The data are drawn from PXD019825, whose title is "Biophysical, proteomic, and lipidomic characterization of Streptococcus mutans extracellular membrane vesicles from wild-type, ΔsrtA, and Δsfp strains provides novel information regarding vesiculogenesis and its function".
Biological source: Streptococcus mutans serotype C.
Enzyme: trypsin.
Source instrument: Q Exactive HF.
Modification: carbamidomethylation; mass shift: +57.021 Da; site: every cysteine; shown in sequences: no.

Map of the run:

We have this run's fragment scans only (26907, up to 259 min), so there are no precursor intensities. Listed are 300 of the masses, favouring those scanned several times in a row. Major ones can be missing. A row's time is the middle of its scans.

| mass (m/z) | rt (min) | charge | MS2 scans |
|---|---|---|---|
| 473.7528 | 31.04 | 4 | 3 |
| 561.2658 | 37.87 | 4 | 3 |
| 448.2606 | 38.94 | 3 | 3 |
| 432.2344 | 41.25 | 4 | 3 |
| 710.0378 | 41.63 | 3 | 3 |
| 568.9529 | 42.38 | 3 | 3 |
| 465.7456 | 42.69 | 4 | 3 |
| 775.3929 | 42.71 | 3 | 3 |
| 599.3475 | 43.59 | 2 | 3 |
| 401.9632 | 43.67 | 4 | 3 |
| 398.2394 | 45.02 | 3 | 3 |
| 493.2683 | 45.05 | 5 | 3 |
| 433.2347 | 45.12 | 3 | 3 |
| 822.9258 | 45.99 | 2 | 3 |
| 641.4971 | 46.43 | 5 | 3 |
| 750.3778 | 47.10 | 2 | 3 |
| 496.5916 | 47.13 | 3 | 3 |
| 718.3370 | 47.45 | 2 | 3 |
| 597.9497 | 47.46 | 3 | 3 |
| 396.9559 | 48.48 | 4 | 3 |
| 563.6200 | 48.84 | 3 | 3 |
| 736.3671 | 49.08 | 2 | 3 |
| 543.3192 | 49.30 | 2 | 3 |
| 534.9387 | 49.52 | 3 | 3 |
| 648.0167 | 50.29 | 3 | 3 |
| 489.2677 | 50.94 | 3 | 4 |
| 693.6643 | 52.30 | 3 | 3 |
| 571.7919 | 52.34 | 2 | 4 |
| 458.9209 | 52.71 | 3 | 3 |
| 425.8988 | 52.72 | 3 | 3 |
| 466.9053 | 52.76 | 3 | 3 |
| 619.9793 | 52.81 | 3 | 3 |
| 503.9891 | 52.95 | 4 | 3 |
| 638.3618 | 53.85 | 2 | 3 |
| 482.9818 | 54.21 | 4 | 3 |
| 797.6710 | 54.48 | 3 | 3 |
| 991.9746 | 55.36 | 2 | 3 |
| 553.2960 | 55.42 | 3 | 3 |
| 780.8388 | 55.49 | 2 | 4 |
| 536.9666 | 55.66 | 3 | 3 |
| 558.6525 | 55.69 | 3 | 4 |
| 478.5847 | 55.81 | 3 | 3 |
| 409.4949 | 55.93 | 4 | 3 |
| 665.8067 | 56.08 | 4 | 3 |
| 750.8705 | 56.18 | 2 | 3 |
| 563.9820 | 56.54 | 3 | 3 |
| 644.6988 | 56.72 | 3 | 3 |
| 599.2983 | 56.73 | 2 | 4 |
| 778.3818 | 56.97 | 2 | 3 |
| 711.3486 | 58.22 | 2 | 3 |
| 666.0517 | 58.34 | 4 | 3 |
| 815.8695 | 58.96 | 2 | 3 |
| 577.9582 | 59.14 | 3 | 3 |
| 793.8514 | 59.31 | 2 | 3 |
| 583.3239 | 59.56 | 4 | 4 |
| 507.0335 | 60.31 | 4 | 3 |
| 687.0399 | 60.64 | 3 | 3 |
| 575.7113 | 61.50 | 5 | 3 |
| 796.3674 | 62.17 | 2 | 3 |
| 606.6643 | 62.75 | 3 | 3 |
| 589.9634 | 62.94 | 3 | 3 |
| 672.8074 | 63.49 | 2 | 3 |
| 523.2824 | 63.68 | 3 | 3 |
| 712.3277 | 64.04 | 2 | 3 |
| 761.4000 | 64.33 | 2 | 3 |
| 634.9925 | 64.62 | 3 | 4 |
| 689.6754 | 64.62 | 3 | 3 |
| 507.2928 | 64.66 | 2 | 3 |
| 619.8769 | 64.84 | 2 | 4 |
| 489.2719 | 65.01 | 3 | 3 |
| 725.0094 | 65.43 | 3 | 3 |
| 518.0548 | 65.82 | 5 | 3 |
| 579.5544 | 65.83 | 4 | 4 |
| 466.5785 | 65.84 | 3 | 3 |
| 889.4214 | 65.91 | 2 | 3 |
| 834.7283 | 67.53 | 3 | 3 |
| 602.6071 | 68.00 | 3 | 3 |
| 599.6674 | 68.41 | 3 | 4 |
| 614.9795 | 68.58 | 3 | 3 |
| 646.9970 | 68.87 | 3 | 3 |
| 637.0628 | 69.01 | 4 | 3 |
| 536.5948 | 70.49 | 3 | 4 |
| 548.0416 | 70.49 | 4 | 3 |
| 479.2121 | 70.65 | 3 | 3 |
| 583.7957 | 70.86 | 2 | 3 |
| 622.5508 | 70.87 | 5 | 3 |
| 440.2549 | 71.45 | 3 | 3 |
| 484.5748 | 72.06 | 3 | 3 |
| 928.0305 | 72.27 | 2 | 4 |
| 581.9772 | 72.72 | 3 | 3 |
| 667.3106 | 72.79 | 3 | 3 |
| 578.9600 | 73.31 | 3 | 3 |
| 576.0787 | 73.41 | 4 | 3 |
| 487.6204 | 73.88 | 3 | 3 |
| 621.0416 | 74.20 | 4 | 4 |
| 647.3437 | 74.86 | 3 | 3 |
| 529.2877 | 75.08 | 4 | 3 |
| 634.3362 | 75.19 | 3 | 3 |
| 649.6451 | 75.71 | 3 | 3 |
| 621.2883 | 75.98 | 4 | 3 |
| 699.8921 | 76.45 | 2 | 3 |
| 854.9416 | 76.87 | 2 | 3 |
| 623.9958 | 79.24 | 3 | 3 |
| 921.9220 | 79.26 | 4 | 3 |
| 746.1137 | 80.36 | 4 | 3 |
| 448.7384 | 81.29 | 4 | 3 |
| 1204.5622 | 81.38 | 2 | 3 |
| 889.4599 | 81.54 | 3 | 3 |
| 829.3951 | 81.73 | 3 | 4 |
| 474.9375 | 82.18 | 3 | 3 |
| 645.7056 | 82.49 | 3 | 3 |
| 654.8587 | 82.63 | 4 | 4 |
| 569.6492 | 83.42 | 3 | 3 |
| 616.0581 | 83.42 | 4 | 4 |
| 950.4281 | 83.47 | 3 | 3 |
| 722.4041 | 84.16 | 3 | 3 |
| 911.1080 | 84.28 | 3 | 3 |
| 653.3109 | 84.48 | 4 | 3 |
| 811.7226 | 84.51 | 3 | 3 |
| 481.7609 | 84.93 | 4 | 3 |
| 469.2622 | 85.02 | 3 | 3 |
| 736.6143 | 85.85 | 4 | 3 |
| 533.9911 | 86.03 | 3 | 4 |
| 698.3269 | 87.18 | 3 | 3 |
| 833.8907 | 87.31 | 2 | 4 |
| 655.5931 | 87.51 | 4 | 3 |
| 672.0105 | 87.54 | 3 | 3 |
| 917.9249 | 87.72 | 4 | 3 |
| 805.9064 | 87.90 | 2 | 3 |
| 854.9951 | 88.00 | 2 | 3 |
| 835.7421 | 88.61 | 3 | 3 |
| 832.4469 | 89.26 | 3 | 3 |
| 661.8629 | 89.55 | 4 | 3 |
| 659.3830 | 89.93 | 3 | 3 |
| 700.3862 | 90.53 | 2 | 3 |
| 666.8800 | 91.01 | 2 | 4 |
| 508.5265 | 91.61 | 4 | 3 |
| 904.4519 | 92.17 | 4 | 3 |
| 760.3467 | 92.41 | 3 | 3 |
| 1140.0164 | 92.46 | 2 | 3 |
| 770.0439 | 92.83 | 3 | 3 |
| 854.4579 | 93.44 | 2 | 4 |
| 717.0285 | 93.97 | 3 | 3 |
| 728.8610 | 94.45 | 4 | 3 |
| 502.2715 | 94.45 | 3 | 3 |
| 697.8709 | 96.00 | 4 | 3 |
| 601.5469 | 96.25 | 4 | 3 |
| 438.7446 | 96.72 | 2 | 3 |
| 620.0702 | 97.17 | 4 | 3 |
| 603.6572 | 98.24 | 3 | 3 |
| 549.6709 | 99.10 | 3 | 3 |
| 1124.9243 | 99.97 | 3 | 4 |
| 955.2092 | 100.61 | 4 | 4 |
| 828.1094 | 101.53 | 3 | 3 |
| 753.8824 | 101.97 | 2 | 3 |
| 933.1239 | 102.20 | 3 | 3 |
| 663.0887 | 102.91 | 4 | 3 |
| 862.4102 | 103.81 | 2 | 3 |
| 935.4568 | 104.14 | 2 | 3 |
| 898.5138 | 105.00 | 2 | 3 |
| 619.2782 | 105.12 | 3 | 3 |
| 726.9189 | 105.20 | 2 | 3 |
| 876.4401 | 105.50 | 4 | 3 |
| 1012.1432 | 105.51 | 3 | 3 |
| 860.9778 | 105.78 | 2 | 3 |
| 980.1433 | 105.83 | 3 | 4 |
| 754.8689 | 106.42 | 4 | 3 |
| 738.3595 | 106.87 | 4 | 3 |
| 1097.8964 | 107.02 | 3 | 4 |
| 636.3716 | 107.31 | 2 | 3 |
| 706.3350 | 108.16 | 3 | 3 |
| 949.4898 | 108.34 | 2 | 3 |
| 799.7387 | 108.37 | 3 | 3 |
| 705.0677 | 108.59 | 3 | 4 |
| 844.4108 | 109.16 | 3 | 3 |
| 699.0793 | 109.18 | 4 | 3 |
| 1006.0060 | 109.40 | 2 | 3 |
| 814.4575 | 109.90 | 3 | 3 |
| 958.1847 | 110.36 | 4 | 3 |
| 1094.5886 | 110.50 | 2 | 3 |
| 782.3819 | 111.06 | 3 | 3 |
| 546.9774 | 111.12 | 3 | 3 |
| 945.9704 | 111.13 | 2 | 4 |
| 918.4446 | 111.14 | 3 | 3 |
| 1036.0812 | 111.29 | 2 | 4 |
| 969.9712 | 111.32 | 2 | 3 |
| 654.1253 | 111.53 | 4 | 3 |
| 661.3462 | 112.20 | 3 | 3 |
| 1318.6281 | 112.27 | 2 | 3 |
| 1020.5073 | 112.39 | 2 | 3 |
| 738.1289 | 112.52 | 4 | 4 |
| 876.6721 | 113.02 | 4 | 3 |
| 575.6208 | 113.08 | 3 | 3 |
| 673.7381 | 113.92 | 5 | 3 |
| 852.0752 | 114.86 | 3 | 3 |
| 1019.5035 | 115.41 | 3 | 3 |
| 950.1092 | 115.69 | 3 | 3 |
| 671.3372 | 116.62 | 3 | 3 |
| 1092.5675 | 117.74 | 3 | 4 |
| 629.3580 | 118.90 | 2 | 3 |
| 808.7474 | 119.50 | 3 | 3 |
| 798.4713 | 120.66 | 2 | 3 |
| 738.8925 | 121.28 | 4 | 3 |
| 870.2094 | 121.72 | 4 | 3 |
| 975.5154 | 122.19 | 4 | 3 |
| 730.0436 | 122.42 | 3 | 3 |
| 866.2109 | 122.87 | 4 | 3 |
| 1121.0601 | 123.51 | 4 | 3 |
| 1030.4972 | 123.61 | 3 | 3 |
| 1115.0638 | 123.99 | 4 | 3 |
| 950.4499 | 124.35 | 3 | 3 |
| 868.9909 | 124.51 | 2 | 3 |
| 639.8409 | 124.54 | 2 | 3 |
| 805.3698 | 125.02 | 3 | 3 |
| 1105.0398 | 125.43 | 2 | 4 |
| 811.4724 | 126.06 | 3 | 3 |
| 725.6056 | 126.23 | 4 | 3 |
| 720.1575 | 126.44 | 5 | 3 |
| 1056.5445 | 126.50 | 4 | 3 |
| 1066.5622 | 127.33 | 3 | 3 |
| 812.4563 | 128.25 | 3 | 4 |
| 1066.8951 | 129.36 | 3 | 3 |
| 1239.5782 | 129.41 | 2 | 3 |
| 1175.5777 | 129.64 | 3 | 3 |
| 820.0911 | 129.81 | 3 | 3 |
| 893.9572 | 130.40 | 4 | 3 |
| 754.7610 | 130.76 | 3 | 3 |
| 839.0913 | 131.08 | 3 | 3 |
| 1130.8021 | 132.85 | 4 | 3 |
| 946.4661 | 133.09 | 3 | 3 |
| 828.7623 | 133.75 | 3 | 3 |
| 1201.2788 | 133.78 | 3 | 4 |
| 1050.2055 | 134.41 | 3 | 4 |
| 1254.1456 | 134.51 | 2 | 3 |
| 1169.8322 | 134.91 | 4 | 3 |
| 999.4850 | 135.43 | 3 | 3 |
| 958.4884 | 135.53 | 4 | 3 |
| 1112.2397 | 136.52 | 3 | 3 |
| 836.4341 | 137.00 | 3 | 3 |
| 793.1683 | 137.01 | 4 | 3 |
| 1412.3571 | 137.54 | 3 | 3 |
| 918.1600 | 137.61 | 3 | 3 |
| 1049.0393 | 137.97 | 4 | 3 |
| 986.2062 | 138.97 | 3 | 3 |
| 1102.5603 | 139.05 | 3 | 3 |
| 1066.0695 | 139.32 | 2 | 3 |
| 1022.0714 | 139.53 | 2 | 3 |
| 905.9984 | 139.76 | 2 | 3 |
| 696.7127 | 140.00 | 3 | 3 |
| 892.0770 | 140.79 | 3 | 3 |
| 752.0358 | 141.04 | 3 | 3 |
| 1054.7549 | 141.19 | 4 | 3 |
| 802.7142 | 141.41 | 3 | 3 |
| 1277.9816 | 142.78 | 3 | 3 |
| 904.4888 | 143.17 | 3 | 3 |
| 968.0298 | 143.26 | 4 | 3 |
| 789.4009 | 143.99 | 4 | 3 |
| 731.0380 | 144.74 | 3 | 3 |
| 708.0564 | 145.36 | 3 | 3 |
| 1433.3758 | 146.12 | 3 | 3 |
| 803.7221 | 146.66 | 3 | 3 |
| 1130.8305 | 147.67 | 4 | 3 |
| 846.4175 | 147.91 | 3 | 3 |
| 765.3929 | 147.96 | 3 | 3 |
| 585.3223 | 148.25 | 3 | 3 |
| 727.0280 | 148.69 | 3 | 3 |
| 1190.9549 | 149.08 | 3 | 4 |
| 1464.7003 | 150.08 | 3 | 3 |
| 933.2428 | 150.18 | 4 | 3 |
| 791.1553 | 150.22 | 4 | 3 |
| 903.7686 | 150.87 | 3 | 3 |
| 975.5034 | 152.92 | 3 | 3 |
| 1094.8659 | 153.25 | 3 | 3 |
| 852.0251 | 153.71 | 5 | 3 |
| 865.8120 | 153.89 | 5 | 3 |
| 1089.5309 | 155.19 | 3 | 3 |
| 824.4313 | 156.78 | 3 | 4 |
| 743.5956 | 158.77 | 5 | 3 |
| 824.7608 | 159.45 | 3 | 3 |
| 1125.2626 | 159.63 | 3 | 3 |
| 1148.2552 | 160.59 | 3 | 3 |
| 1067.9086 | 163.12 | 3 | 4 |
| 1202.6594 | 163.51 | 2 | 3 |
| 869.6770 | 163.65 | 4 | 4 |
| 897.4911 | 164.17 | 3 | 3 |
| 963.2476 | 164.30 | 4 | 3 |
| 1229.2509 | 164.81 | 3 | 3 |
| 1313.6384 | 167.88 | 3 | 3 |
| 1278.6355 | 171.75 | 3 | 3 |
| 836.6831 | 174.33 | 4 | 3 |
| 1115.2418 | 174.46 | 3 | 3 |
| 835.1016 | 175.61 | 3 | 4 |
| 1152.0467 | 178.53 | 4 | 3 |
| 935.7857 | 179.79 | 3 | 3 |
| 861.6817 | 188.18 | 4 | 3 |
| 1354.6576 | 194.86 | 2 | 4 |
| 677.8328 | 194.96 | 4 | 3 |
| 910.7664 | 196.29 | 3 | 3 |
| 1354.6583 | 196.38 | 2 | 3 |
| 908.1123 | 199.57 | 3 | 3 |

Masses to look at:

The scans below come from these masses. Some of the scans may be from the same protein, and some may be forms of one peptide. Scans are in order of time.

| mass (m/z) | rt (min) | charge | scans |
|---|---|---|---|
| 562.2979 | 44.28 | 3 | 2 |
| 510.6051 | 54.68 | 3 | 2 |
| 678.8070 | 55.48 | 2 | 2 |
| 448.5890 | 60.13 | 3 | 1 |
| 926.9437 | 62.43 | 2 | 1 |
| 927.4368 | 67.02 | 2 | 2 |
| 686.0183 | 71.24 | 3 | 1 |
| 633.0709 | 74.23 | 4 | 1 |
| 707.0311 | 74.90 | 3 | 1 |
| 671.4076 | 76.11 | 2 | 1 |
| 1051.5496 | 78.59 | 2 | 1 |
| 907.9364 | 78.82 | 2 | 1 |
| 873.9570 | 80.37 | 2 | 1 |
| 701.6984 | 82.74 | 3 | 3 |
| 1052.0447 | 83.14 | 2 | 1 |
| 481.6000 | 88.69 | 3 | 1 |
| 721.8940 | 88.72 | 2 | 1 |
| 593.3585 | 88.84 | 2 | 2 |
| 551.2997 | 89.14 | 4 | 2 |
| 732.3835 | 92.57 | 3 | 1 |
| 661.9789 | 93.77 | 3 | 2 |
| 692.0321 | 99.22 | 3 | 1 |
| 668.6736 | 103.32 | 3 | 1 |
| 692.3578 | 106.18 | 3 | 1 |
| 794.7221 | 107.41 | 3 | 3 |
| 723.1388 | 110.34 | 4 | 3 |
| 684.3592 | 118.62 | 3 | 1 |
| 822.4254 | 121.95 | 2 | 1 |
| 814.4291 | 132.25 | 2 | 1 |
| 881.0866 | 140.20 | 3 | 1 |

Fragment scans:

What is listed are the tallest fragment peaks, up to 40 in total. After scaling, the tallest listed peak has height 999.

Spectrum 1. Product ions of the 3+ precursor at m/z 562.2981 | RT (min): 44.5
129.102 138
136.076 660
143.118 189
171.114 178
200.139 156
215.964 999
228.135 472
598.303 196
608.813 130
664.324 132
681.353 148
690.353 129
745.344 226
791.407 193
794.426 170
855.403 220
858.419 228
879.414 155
Assigned peaks:
ion	m/z
a2+	200.139
b2+	228.135
y5+	598.303
y11++	608.813
y12-NH3++	664.324
b13-NH3++	690.353
y6+	745.344
y7-CH4SO+	794.426
y7+	858.419
Suggested sequence: INLQGTTVLM[Oxidation]ATHNR
Posterior probability: 90%

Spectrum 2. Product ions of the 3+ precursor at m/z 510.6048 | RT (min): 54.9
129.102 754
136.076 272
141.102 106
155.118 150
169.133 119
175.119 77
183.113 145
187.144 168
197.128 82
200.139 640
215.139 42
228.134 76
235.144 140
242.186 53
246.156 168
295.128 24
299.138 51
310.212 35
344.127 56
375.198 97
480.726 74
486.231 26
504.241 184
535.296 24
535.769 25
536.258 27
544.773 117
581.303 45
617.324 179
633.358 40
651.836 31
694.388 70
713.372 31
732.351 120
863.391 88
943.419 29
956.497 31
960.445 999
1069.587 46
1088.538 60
Assigned peaks:
ion	m/z
y1+	175.119
internal IT-CO	187.144
internal IT-H2O	197.128
a2+	200.139
internal IT	215.139
b2+	228.134
internal LK	242.186
y2+	246.156
internal PMD	344.127
y3+	375.198
y8++	480.726
y4-H2O+	486.231
y4+	504.241
y9-H2O++	535.769
y9-NH3++	536.258
y9++	544.773
y5+	617.324
y11++	651.836
y6+	732.351
y7+	863.391
y8-NH3+	943.419
y8+	960.445
y9+	1088.538
Suggested sequence: NITLKPMDIEEAR
Posterior probability: 99%

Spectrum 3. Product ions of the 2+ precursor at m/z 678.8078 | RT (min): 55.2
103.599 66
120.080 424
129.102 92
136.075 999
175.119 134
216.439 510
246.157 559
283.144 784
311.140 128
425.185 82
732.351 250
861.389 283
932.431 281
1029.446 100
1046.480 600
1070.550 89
Assigned peaks:
ion	m/z
immonium F	120.080
immonium Y	136.075
y1+	175.119
y2+	246.157
a2+	283.144
b2+	311.140
b3+	425.185
y6+	732.351
y7+	861.389
y8+	932.431
y9-NH3+	1029.446
y9+	1046.480
Suggested sequence: YFNAEQ[Deamidated]ELDAR
Posterior probability: 95%

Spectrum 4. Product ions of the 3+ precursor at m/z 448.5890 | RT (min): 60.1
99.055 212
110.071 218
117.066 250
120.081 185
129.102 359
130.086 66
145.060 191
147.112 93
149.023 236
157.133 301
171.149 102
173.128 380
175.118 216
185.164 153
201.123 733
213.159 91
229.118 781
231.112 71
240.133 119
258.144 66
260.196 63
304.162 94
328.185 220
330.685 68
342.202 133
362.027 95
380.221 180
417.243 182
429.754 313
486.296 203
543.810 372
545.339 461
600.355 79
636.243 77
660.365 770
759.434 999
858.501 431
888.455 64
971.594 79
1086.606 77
Assigned peaks:
ion	m/z
a2+	117.066
b2+	145.060
internal SI-CO	173.128
y1+	175.118
internal LV-CO	185.164
internal SI	201.123
internal LV	213.159
internal ID	229.118
b3-H2O+	240.133
b3+	258.144
y2+	304.162
internal DLV	328.185
y5++	330.685
internal IDL	342.202
y6++	380.221
y3+	417.243
y7++	429.754
y8++	486.296
y9++	543.810
y4+	545.339
y10++	600.355
y5+	660.365
y6+	759.434
y7+	858.501
y8+	971.594
y9+	1086.606
Suggested sequence: GSIDLVVDKIER
Posterior probability: 99%

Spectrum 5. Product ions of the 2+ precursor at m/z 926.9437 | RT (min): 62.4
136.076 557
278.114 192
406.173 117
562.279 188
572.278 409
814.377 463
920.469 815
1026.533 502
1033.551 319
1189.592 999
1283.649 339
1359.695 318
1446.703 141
Assigned peaks:
ion	m/z
immonium Y	136.076
y5+	572.278
y7+	814.377
y9+	1026.533
y10+	1189.592
y12+	1359.695
Suggested sequence: GYDSAGIYVINQPENGR
Posterior probability: 90%

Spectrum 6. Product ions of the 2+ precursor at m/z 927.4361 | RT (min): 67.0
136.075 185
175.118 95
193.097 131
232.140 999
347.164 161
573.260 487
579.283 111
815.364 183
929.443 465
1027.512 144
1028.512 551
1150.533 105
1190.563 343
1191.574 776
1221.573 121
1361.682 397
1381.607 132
Compared with scan 5, the neutral mass is about 0.98 Da heavier. Moved by the same mass: scan 5's y5+ to 573.260, y7+ to 815.364, y9+ to 1027.512, y10+ to 1190.563.
Assigned peaks:
ion	m/z
immonium Y	136.075
y1+	175.118
a2+	193.097
y2+	232.140
y3+	347.164
y5+	573.260
y7+	815.364
y9+	1027.512
y10+	1190.563
Suggested sequence: GYDSAGIYVINQPEN[Deamidated]GR
Posterior probability: 90%

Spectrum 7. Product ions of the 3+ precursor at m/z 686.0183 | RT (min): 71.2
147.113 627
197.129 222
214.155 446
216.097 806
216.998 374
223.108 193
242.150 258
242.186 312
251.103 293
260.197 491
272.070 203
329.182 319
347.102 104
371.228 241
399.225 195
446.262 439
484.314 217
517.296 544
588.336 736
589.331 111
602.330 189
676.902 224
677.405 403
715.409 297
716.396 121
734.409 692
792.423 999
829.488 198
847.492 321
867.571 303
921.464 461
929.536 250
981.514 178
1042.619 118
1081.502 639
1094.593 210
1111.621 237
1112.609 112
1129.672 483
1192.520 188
Assigned peaks:
ion	m/z
y1+	147.113
internal IQ-CO	214.155
internal SY-CO	223.108
internal IQ	242.150
b2+	242.186
internal SY	251.103
y2+	260.197
internal CEG	347.102
b3+	371.228
y4+	446.262
b4+	484.314
y5+	517.296
y6+	588.336
b6-H2O+	716.396
b6+	734.409
y8+	792.423
b7-H2O+	829.488
b7+	847.492
y9+	921.464
y10+	1081.502
y11-NH3+	1192.520
Suggested sequence: LKEISYIQCEGFAAGELK
Posterior probability: 99%

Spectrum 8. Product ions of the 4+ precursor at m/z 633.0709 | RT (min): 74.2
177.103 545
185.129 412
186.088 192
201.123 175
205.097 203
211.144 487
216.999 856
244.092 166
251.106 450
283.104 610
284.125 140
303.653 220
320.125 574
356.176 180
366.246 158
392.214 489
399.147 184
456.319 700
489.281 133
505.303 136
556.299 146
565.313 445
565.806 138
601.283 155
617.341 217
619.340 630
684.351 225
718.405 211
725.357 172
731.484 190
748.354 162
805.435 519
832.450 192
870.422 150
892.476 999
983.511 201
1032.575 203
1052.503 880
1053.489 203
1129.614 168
Assigned peaks:
ion	m/z
b3-H2O+	283.104
internal PGE	284.125
y6++	366.246
y4+	456.319
y10++	565.313
y6+	731.484
y15-H2O++	832.450
y9+	1032.575
y10+	1129.614
Suggested sequence: EGNETVAFHISTNPGEDFKPLVK
Posterior probability: 60%
Likely co-fragmented peptide: ALAETDFVCSSVNIGSTK [z=3] - b2+ 185.129, y4+ 392.214, y5+ 505.303, b6+ 601.283, y6+ 619.340, b7+ 748.354, y9+ 892.476, y10+ 1052.503

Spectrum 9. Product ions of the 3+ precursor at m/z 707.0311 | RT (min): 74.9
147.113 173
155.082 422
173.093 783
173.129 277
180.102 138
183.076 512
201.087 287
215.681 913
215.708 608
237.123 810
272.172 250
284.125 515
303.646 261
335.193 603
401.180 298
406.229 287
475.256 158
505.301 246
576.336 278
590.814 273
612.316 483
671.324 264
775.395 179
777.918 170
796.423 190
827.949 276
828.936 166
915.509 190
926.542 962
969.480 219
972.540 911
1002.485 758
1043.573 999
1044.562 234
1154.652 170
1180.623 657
Assigned peaks:
ion	m/z
y1+	147.113
internal GP	155.082
a2+	173.093
b2-H2O+	183.076
b2+	201.087
b3-H2O+	284.125
y3+	335.193
y4+	406.229
internal TM[Oxidation]LL	475.256
y5+	505.301
y6+	576.336
y12++	590.814
y16++	827.949
y9+	915.509
y10+	972.540
y11+	1043.573
y12+	1180.623
Suggested sequence: EATYTM[Oxidation]LLHAGPEIAVASTK
Posterior probability: 99%

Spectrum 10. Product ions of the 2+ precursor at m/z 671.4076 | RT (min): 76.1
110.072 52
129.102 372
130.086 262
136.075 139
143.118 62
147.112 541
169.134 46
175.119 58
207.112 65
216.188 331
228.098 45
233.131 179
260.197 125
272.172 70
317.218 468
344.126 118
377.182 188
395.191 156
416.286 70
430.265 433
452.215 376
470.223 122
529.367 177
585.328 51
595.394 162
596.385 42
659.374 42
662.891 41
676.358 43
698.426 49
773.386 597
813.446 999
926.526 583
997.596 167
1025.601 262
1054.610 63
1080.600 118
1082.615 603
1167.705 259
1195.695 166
Assigned peaks:
ion	m/z
y1-H2O+	129.102
y1-NH3+	130.086
y1+	147.112
y2+	260.197
y3+	317.218
y4+	416.286
y5+	529.367
b5+	585.328
parent-NH3++	662.891
b6+	698.426
b7+	813.446
b8+	926.526
a9+	997.596
b9+	1025.601
b10+	1082.615
y11-H2O+	1167.705
b11+	1195.695
Suggested sequence: RVTEVLDLVGLK
Posterior probability: 99%

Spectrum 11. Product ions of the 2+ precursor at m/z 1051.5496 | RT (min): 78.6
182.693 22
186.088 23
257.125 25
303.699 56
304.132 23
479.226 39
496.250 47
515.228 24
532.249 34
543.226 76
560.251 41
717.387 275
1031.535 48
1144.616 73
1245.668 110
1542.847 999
Assigned peaks:
ion	m/z
b2+	186.088
b3+	257.125
internal M[Oxidation]GV	304.132
b6-CH4SO+	496.250
b6-NH3+	543.226
b6+	560.251
y7+	717.387
y10+	1031.535
y11+	1144.616
y12+	1245.668
y15+	1542.847
Suggested sequence: ANAM[Oxidation]GVPSLTITNVPGSTLSR
Posterior probability: 90%

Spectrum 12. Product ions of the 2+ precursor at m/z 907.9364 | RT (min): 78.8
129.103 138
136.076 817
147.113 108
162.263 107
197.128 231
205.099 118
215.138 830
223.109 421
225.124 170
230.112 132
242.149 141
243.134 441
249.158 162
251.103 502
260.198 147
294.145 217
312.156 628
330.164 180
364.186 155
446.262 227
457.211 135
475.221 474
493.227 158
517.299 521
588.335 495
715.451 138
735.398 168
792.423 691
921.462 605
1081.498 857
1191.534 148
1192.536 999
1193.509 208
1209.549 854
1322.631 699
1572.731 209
Against scan 7, the neutral mass is about 241.17 Da lighter. Recurring here: scan 7's y1+, y2+, y4+, y5+, y6+, y8+, y9+ and y10+. Shifted by that mass: that scan's b4+ to 243.134 (b2+ here), b6+ to 493.227 (b4+ here).
Assigned peaks:
ion	m/z
y1-H2O+	129.103
immonium Y	136.076
y1+	147.113
internal GF	205.099
a2+	215.138
internal SY-CO	223.109
b2-H2O+	225.124
internal IQ	242.149
b2+	243.134
internal SY	251.103
y2+	260.198
b3-H2O+	312.156
b3+	330.164
internal ISY	364.186
y4+	446.262
b4-H2O+	475.221
b4+	493.227
y5+	517.299
y6+	588.335
y7+	735.398
y8+	792.423
y9+	921.462
y10+	1081.498
y11-H2O+	1191.534
y11-NH3+	1192.536
y11+	1209.549
y12+	1322.631
y14+	1572.731
Suggested sequence: EISYIQCEGFAAGELK
Posterior probability: 99%

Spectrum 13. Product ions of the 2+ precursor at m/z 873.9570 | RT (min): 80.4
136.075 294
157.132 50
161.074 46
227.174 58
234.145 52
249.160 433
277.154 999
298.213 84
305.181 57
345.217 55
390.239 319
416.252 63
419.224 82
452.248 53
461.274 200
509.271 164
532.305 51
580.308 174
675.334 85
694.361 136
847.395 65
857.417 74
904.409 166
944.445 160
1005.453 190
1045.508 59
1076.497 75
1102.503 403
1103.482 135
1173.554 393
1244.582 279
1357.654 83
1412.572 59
Assigned peaks:
ion	m/z
immonium Y	136.075
internal IL	227.174
y2+	234.145
a2+	249.160
b2+	277.154
internal ILA	298.213
y3+	305.181
b3+	390.239
y4+	452.248
internal YILA	461.274
y5+	509.271
y6+	580.308
y7+	694.361
y8+	857.417
y9+	944.445
y10+	1045.508
y11+	1102.503
y12+	1173.554
y13+	1244.582
y14+	1357.654
Suggested sequence: IYILAAGTSYNAGFASK
Posterior probability: 99%

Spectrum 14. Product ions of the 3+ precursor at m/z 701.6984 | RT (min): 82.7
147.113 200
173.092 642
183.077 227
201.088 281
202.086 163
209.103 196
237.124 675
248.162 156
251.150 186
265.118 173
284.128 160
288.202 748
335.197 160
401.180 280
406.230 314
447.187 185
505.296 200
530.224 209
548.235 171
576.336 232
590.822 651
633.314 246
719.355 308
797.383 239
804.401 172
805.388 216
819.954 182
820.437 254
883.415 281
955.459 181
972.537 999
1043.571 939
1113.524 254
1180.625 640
Relative to scan 9, the neutral mass is about 16.00 Da lighter. The peaks in common include scan 9's y3+, y4+, y5+, y6+, y10+, y11+, y12+ and y12++. Moved by the same mass, divided by the ion's charge: scan 9's y16++ to 819.954.
Assigned peaks:
ion	m/z
y1+	147.113
a2+	173.092
b2-H2O+	183.077
b2+	201.088
internal HA	209.103
internal TY-CO	237.124
y2+	248.162
internal LH	251.150
internal TY	265.118
b3-H2O+	284.128
y3+	335.197
y4+	406.230
b4-H2O+	447.187
y5+	505.296
b5-H2O+	548.235
y6+	576.336
y12++	590.822
y16++	819.954
y10+	972.537
y11+	1043.571
b10-H2O+	1113.524
y12+	1180.625
Suggested sequence: EATYTMLLHAGPEIAVASTK
Posterior probability: 99%

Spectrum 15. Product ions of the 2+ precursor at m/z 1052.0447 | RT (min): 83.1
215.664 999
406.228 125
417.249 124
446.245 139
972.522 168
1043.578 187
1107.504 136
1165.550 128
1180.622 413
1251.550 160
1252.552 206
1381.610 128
The same neutral mass as scan 14, at another charge and at about the same time. Recurring here: scan 14's y4+, y10+, y11+ and y12+.
Assigned peaks:
ion	m/z
y4+	406.228
y10+	972.522
y11+	1043.578
y12+	1180.622
Suggested sequence: EATYTMLLHAGPEIAVASTK
Posterior probability: 60%

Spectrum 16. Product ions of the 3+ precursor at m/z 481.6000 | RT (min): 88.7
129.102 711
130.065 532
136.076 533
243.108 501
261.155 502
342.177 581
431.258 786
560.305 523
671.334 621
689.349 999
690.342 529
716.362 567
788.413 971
Assigned peaks:
ion	m/z
y1-H2O+	129.102
b3+	243.108
y2+	261.155
b4+	342.177
y4+	431.258
y5+	560.305
y6-H2O+	671.334
y6+	689.349
y7+	788.413
Suggested sequence: GANVLTVVEEGLNK
Posterior probability: 99%

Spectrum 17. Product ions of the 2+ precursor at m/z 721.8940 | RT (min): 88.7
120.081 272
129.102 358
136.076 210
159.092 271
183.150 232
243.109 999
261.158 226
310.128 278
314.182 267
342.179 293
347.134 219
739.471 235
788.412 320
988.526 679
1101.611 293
The same neutral mass as scan 16, at another charge and at about the same time. Recurring here: scan 16's b3+, b4+, y2+ and y7+.
Assigned peaks:
ion	m/z
y1-H2O+	129.102
b3+	243.109
y2+	261.158
a4+	314.182
b4+	342.179
y7+	788.412
y9+	988.526
y10+	1101.611
Suggested sequence: GANVLTVVEEGLNK
Posterior probability: 90%

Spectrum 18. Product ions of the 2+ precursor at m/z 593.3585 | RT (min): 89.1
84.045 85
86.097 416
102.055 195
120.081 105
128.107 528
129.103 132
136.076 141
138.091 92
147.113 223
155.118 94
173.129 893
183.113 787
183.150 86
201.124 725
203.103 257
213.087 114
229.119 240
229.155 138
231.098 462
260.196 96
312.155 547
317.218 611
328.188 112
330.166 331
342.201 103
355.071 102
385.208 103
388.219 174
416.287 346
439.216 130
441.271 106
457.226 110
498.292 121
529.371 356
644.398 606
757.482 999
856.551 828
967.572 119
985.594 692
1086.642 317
Compared with scan 10, this peptide measures about 156.10 Da lighter. Shared peaks include that scan's y1+, y2+, y3+, y4+ and y5+.
Assigned peaks:
ion	m/z
immonium E-H2O	84.045
immonium L/I	86.097
immonium E	102.055
y1-H2O+	129.103
y1+	147.113
a2+	173.129
b2-H2O+	183.113
b2+	201.124
internal TE-CO	203.103
internal TE-H2O	213.087
internal EV	229.119
internal TE	231.098
y2+	260.196
b3-H2O+	312.155
y3+	317.218
internal VLD	328.188
b3+	330.166
internal EVL	342.201
internal DLVG	385.208
y4+	416.287
internal VLDL	441.271
internal EVLD	457.226
y5+	529.371
y6+	644.398
y7+	757.482
y8+	856.551
y9+	985.594
y10+	1086.642
Suggested sequence: VTEVLDLVGLK
Posterior probability: 99%

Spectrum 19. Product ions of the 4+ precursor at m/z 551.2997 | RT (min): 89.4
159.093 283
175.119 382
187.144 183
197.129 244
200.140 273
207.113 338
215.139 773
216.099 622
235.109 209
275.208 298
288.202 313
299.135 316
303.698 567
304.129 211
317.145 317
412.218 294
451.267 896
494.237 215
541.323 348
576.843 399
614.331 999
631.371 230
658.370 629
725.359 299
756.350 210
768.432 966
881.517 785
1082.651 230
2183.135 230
Assigned peaks:
ion	m/z
internal TI-CO	187.144
internal TI-H2O	197.129
internal YA-CO	207.113
internal TI	215.139
b2+	216.099
internal YA	235.109
y2+	275.208
b3-H2O+	299.135
b3+	317.145
b4-H2O+	412.218
internal SIIH	451.267
internal HQVE	494.237
y9++	541.323
y10++	576.843
y5+	631.371
y11++	658.370
b7-H2O+	756.350
y6+	768.432
y7+	881.517
Suggested sequence: TNTITENIYASIIHQVEKK
Posterior probability: 99%

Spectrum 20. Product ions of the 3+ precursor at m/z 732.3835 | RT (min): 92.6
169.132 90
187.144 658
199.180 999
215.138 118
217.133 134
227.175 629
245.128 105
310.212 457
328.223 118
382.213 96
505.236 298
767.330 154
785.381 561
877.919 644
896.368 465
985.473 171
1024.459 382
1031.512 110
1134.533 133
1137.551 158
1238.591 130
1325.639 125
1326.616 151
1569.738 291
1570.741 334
Assigned peaks:
ion	m/z
internal IT-CO	187.144
a2+	199.180
internal IT	215.138
b2+	227.175
y2-NH3+	245.128
b3-H2O+	310.212
b3+	328.223
y4+	505.236
y6+	767.330
y13++	785.381
y16++	877.919
y7+	896.368
y8+	1024.459
y9+	1137.551
y10+	1238.591
y11+	1325.639
y13+	1569.738
y13+ 13C	1570.741
Suggested sequence: LITIGGAPFSTLKEFDENSR
Posterior probability: 99%

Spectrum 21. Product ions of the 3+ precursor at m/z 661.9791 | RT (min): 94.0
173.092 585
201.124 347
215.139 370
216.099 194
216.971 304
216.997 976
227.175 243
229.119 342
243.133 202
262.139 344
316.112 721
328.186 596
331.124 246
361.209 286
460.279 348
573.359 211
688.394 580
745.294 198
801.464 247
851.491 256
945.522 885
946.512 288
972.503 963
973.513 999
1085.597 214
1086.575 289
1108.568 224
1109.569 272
Assigned peaks:
ion	m/z
a2+	173.092
y2+	262.139
b3+	316.112
internal DLV	328.186
internal SQD	331.124
y3+	361.209
y4+	460.279
y5+	573.359
y6+	688.394
b7+	745.294
y7+	801.464
y9+	945.522
y10+	1108.568
y10+ 13C	1109.569
Suggested sequence: AEDVSQDMYGSIDLVVDK
Posterior probability: 99%

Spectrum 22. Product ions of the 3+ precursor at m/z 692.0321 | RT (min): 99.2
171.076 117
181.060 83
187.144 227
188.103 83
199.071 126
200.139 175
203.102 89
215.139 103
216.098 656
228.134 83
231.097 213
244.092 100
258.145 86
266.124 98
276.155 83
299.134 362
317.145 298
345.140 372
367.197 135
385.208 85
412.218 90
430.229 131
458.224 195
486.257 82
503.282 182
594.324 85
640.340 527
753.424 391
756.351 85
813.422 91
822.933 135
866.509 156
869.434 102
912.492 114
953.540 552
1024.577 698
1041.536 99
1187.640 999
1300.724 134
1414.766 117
Compared with scan 19, this peptide measures about 128.10 Da lighter. Recurring here: scan 19's b2+ and b3+. Moved by the same mass, divided by the ion's charge: scan 19's y5+ to 503.282 (y4+ here), y6+ to 640.340 (y5+ here), y7+ to 753.424 (y6+ here), y11++ to 594.324 (y10++ here).
Assigned peaks:
ion	m/z
internal TI-CO	187.144
a2+	188.103
b2-NH3+	199.071
internal NI-CO	200.139
internal TE-CO	203.102
internal TI	215.139
b2+	216.098
internal NI	228.134
internal TE	231.097
internal EN	244.092
y2-H2O+	258.145
internal HQ	266.124
y2+	276.155
b3-H2O+	299.134
b3+	317.145
internal TEN	345.140
b4-H2O+	412.218
b4+	430.229
internal ITEN	458.224
y4-NH3+	486.257
y4+	503.282
y10++	594.324
y5+	640.340
y6+	753.424
b7-H2O+	756.351
y14++	822.933
y7+	866.509
b8-H2O+	869.434
y8+	953.540
y9+	1024.577
y10+	1187.640
y11+	1300.724
y12+	1414.766
Suggested sequence: TNTITENIYASIIHQVEK
Posterior probability: 99%

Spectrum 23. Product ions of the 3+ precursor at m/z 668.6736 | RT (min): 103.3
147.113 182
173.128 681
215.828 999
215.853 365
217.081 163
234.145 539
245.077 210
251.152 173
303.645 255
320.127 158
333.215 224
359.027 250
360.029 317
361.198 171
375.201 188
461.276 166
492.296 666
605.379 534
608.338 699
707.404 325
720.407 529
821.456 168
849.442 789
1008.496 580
Assigned peaks:
ion	m/z
y1+	147.113
internal DE-CO	217.081
y2+	234.145
internal DE	245.077
b2+	251.152
internal FGD	320.127
y3+	333.215
b3-H2O+	361.198
internal VFQ	375.201
y4+	461.276
b4+	492.296
b5+	605.379
y5+	608.338
y6+	707.404
b6+	720.407
a7+	821.456
b7+	849.442
y9+	1008.496
Suggested sequence: HIQLLDEFGDEVFQVSK
Posterior probability: 99%

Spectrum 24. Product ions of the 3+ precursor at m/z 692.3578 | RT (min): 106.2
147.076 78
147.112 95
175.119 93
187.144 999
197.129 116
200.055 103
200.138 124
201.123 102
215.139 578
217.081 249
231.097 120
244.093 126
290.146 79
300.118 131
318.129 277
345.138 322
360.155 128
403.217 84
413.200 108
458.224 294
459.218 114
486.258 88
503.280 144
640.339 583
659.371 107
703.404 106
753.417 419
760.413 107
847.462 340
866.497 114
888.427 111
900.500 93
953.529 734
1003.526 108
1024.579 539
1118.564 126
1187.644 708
Against scan 22, this peptide measures about 0.98 Da heavier. Recurring here: scan 22's y4+, y5+, y6+, y7+, y8+, y9+ and y10+. Shifted by that mass: scan 22's b2+ to 217.081, b3+ to 318.129.
Assigned peaks:
ion	m/z
y1+	147.112
internal TI-CO	187.144
internal TI-H2O	197.129
b2-NH3+	200.055
internal SI	201.123
internal TI	215.139
b2+	217.081
internal TE	231.097
internal EN	244.093
b3-H2O+	300.118
b3+	318.129
internal TEN	345.138
b4-H2O+	413.200
internal ITEN	458.224
y4-NH3+	486.258
y4+	503.280
y5+	640.339
y6+	753.417
y7+	866.497
b8+	888.427
y8+	953.529
y9+	1024.579
y10+	1187.644
Suggested sequence: TN[Deamidated]TITENIYASIIHQVEK
Posterior probability: 95%

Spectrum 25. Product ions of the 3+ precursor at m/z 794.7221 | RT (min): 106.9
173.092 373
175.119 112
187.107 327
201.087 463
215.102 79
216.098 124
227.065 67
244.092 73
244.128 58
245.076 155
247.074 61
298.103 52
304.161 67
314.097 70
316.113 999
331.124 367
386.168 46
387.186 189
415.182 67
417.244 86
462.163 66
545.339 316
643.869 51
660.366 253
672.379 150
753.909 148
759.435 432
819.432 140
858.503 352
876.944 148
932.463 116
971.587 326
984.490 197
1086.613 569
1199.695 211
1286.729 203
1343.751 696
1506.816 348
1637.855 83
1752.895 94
Compared with scan 21, the neutral mass is about 398.23 Da heavier. Recurring here: scan 21's b3+. Shifted by that mass: that scan's y2+ to 660.366 (y5+ here), y3+ to 759.435 (y6+ here), y4+ to 858.503 (y7+ here), y5+ to 971.587 (y8+ here), y6+ to 1086.613 (y9+ here).
Assigned peaks:
ion	m/z
a2+	173.092
y1+	175.119
internal VS	187.107
b2+	201.087
internal DV	215.102
internal SQ	216.098
internal ED-H2O	227.065
internal QD	244.092
internal DK	244.128
internal ED	245.076
internal DM	247.074
b3-H2O+	298.103
y2+	304.161
b3+	316.113
internal SQD	331.124
a4+	387.186
b4+	415.182
y3+	417.244
internal SQDM	462.163
y4+	545.339
y11++	643.869
y5+	660.366
y12++	672.379
y13++	753.909
y6+	759.435
y14++	819.432
y7+	858.503
y15++	876.944
y16-NH3++	932.463
y8+	971.587
y17++	984.490
y9+	1086.613
y10+	1199.695
y11+	1286.729
y12+	1343.751
y13+	1506.816
y14+	1637.855
y15+	1752.895
Suggested sequence: AEDVSQDMYGSIDLVVDKIER
Posterior probability: 99%

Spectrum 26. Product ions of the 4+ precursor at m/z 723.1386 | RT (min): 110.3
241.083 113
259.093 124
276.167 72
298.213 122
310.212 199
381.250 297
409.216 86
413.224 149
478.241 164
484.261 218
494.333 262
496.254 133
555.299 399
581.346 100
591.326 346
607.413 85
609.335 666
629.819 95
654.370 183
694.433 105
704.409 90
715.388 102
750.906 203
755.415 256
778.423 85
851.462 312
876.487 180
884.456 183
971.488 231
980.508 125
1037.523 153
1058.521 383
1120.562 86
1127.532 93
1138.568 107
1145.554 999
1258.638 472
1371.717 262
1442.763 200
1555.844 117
Assigned peaks:
ion	m/z
internal EE-H2O	241.083
internal EE	259.093
y2+	276.167
internal LAL	298.213
internal PVL	310.212
internal PVLA	381.250
b4+	409.216
y3+	413.224
b5-H2O+	478.241
y4+	484.261
internal PVLAL	494.333
b5+	496.254
y5+	555.299
b6-H2O+	591.326
internal PVLALI	607.413
b6+	609.335
y12++	629.819
y6+	654.370
b7-H2O+	704.409
b14-H2O++	715.388
b15-H2O++	750.906
y7+	755.415
y15++	778.423
b8+	851.462
y17++	876.487
y8+	884.456
y9+	971.488
b9+	980.508
b10+	1037.523
y10+	1058.521
b11-H2O+	1120.562
y11-H2O+	1127.532
b11+	1138.568
y11+	1145.554
y12+	1258.638
y13+	1371.717
y14+	1442.763
y15+	1555.844
Suggested sequence: HGTISLIEEGTPVLALISSSETVAAHTR
Posterior probability: 99%

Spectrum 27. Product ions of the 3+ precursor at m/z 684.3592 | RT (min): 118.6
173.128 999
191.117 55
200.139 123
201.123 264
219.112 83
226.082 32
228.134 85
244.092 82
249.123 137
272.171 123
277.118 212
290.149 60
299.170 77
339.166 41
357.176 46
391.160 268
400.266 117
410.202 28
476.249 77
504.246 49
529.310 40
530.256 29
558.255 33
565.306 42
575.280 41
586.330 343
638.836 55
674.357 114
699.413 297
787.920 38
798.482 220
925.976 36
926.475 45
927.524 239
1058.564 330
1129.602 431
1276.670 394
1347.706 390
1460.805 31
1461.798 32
Assigned peaks:
ion	m/z
a2+	173.128
internal AF-CO	191.117
internal NI-CO	200.139
b2+	201.123
internal AF	219.112
internal EN-H2O	226.082
internal NI	228.134
internal EN	244.092
internal FE-CO	249.123
y2+	272.171
internal FE	277.118
internal AFA	290.149
internal NIA	299.170
internal ENI-H2O	339.166
internal ENI	357.176
internal FEN	391.160
y3+	400.266
internal FENI	504.246
y4+	529.310
y10++	565.306
y5+	586.330
y11++	638.836
y12++	674.357
y6+	699.413
y14++	787.920
y7+	798.482
y16++	925.976
y16++ 13C	926.475
y8+	927.524
y9+	1058.564
y10+	1129.602
y11+	1276.670
y12+	1347.706
Suggested sequence: TVFENIAFAMEVIGEKPR
Posterior probability: 99%

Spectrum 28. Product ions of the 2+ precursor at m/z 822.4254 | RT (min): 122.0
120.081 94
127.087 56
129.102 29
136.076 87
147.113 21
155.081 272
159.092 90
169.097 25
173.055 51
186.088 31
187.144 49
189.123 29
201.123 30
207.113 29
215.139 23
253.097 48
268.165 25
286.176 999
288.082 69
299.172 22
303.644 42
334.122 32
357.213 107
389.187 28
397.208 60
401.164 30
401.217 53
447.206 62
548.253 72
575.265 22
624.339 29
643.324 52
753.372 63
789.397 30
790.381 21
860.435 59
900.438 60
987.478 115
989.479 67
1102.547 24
Assigned peaks:
ion	m/z
internal PG-CO	127.087
internal PG	155.081
immonium W	159.092
internal AP	169.097
internal GQ	186.088
a2+	187.144
y2+	189.123
b2+	215.139
y3-H2O+	268.165
y3+	286.176
internal LGQ	299.172
internal WM[Oxidation]	334.122
y4+	357.213
internal M[Oxidation]LQ	389.187
b3+	401.217
internal IWM[Oxidation]	447.206
b4+	548.253
internal WM[Oxidation]LQ	575.265
b5-H2O+	643.324
b6+	789.397
b7+	860.435
b8+	989.479
b9+	1102.547
Suggested sequence: TIWM[Oxidation]LQAELGQAPGL
Posterior probability: 99%

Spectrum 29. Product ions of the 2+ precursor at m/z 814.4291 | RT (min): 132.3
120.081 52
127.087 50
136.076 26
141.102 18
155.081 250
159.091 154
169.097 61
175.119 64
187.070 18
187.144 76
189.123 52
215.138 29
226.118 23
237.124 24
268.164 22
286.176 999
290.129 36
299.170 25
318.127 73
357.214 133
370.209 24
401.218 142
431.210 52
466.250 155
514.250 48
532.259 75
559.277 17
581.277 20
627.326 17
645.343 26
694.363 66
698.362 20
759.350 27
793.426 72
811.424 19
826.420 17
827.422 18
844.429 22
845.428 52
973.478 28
Against scan 28, this peptide measures about 15.99 Da lighter. Recurring here: that scan's b2+, b3+, y2+, y3+ and y4+. Shifted by that mass: that scan's b4+ to 532.259, b7+ to 844.429, b8+ to 973.478.
Assigned peaks:
ion	m/z
internal PG-CO	127.087
internal AP-CO	141.102
internal PG	155.081
immonium W	159.091
internal AP	169.097
a2+	187.144
y2+	189.123
b2+	215.138
internal APG	226.118
y3-H2O+	268.164
y3+	286.176
internal WM-CO	290.129
internal LGQ	299.170
internal WM	318.127
y4+	357.214
internal LGQA	370.209
b3+	401.218
internal IWM	431.210
b4-H2O+	514.250
b4+	532.259
b5-H2O+	627.326
b5+	645.343
b7-H2O+	826.420
b7+	844.429
b8+	973.478
Suggested sequence: TIWMLQAELGQAPGL
Posterior probability: 99%

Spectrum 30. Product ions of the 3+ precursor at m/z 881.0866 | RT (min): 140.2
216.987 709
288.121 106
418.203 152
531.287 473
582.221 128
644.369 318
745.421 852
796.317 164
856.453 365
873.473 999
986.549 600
Assigned peaks:
ion	m/z
b3+	288.121
y3+	418.203
y4+	531.287
b5+	582.221
y5+	644.369
y6+	745.421
b7+	796.317
y7-NH3+	856.453
y7+	873.473
y8+	986.549
Suggested sequence: TDAFM[Oxidation]VDINDDSSDIIQTILNER
Posterior probability: 90%

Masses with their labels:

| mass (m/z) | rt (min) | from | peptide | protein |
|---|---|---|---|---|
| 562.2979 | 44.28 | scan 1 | INLQGTTVLM[Oxidation]ATHNR | ftsE |
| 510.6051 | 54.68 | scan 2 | NITLKPMDIEEAR | raiA |
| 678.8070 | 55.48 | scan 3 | YFNAEQ[Deamidated]ELDAR | raiA |
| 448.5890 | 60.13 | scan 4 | GSIDLVVDKIER | raiA |
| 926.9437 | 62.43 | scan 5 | GYDSAGIYVINQPENGR | glmS |
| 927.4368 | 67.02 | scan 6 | GYDSAGIYVINQPEN[Deamidated]GR | glmS |
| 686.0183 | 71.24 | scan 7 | LKEISYIQCEGFAAGELK | glmS |
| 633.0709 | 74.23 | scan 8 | EGNETVAFHISTNPGEDFKPLVK (uncertain) | recN, if the peptide is right |
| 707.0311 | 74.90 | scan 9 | EATYTM[Oxidation]LLHAGPEIAVASTK | glmS |
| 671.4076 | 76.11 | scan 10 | RVTEVLDLVGLK | ftsE |
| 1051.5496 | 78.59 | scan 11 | ANAM[Oxidation]GVPSLTITNVPGSTLSR | glmS |
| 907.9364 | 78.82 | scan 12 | EISYIQCEGFAAGELK | glmS |
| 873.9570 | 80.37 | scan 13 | IYILAAGTSYNAGFASK | glmS |
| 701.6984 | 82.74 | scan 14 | EATYTMLLHAGPEIAVASTK | glmS |
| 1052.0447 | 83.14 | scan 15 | EATYTMLLHAGPEIAVASTK (uncertain) | glmS, if the peptide is right |
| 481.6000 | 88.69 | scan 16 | GANVLTVVEEGLNK | glmS |
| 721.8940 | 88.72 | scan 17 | GANVLTVVEEGLNK | glmS |
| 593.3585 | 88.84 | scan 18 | VTEVLDLVGLK | ftsE |
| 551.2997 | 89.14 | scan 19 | TNTITENIYASIIHQVEKK | dps |
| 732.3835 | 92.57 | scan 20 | LITIGGAPFSTLKEFDENSR | dps |
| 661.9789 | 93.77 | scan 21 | AEDVSQDMYGSIDLVVDK | raiA |
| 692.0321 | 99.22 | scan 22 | TNTITENIYASIIHQVEK | dps |
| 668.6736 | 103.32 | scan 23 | HIQLLDEFGDEVFQVSK | recN |
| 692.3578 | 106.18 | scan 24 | TN[Deamidated]TITENIYASIIHQVEK | dps |
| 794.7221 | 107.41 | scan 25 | AEDVSQDMYGSIDLVVDKIER | raiA |
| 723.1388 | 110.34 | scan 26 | HGTISLIEEGTPVLALISSSETVAAHTR | glmS |
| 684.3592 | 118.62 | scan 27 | TVFENIAFAMEVIGEKPR | ftsE |
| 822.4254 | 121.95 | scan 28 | TIWM[Oxidation]LQAELGQAPGL | dps |
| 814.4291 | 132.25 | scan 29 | TIWMLQAELGQAPGL | dps |
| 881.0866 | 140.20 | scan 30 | TDAFM[Oxidation]VDINDDSSDIIQTILNER | hlyX |

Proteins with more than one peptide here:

- Scans 1, 10, 18 and 27: 4 peptides of Cell division ATP-binding protein FtsE (ftsE, A0AAX1K3Y1). These scans cover residues 97-114, 119-130 and 185-199 of its 230 residues.
- Scans 2, 3, 4, 21 and 25: 5 peptides of Ribosome hibernation promoting factor (raiA, A0AAX1K1E3). These scans cover residues 31-41, 67-87 and 132-144 of its 182 residues.
- Scans 5, 6, 7, 9, 11, 12, 13, 14, 16, 17 and 26: 8 peptides of Glutamine--fructose-6-phosphate aminotransferase [isomerizing] (glmS, Q8DTY0). These scans cover residues 28-44, 294-310, 361-401, 485-530 and 540-553 of its 604 residues. Scan 15 may belong here too.
- Scans 19, 20, 22, 24, 28 and 29: 4 peptides of DNA protection during starvation protein (dps, Q9KWH3). These scans cover residues 2-20, 83-102 and 161-175 of its 175 residues.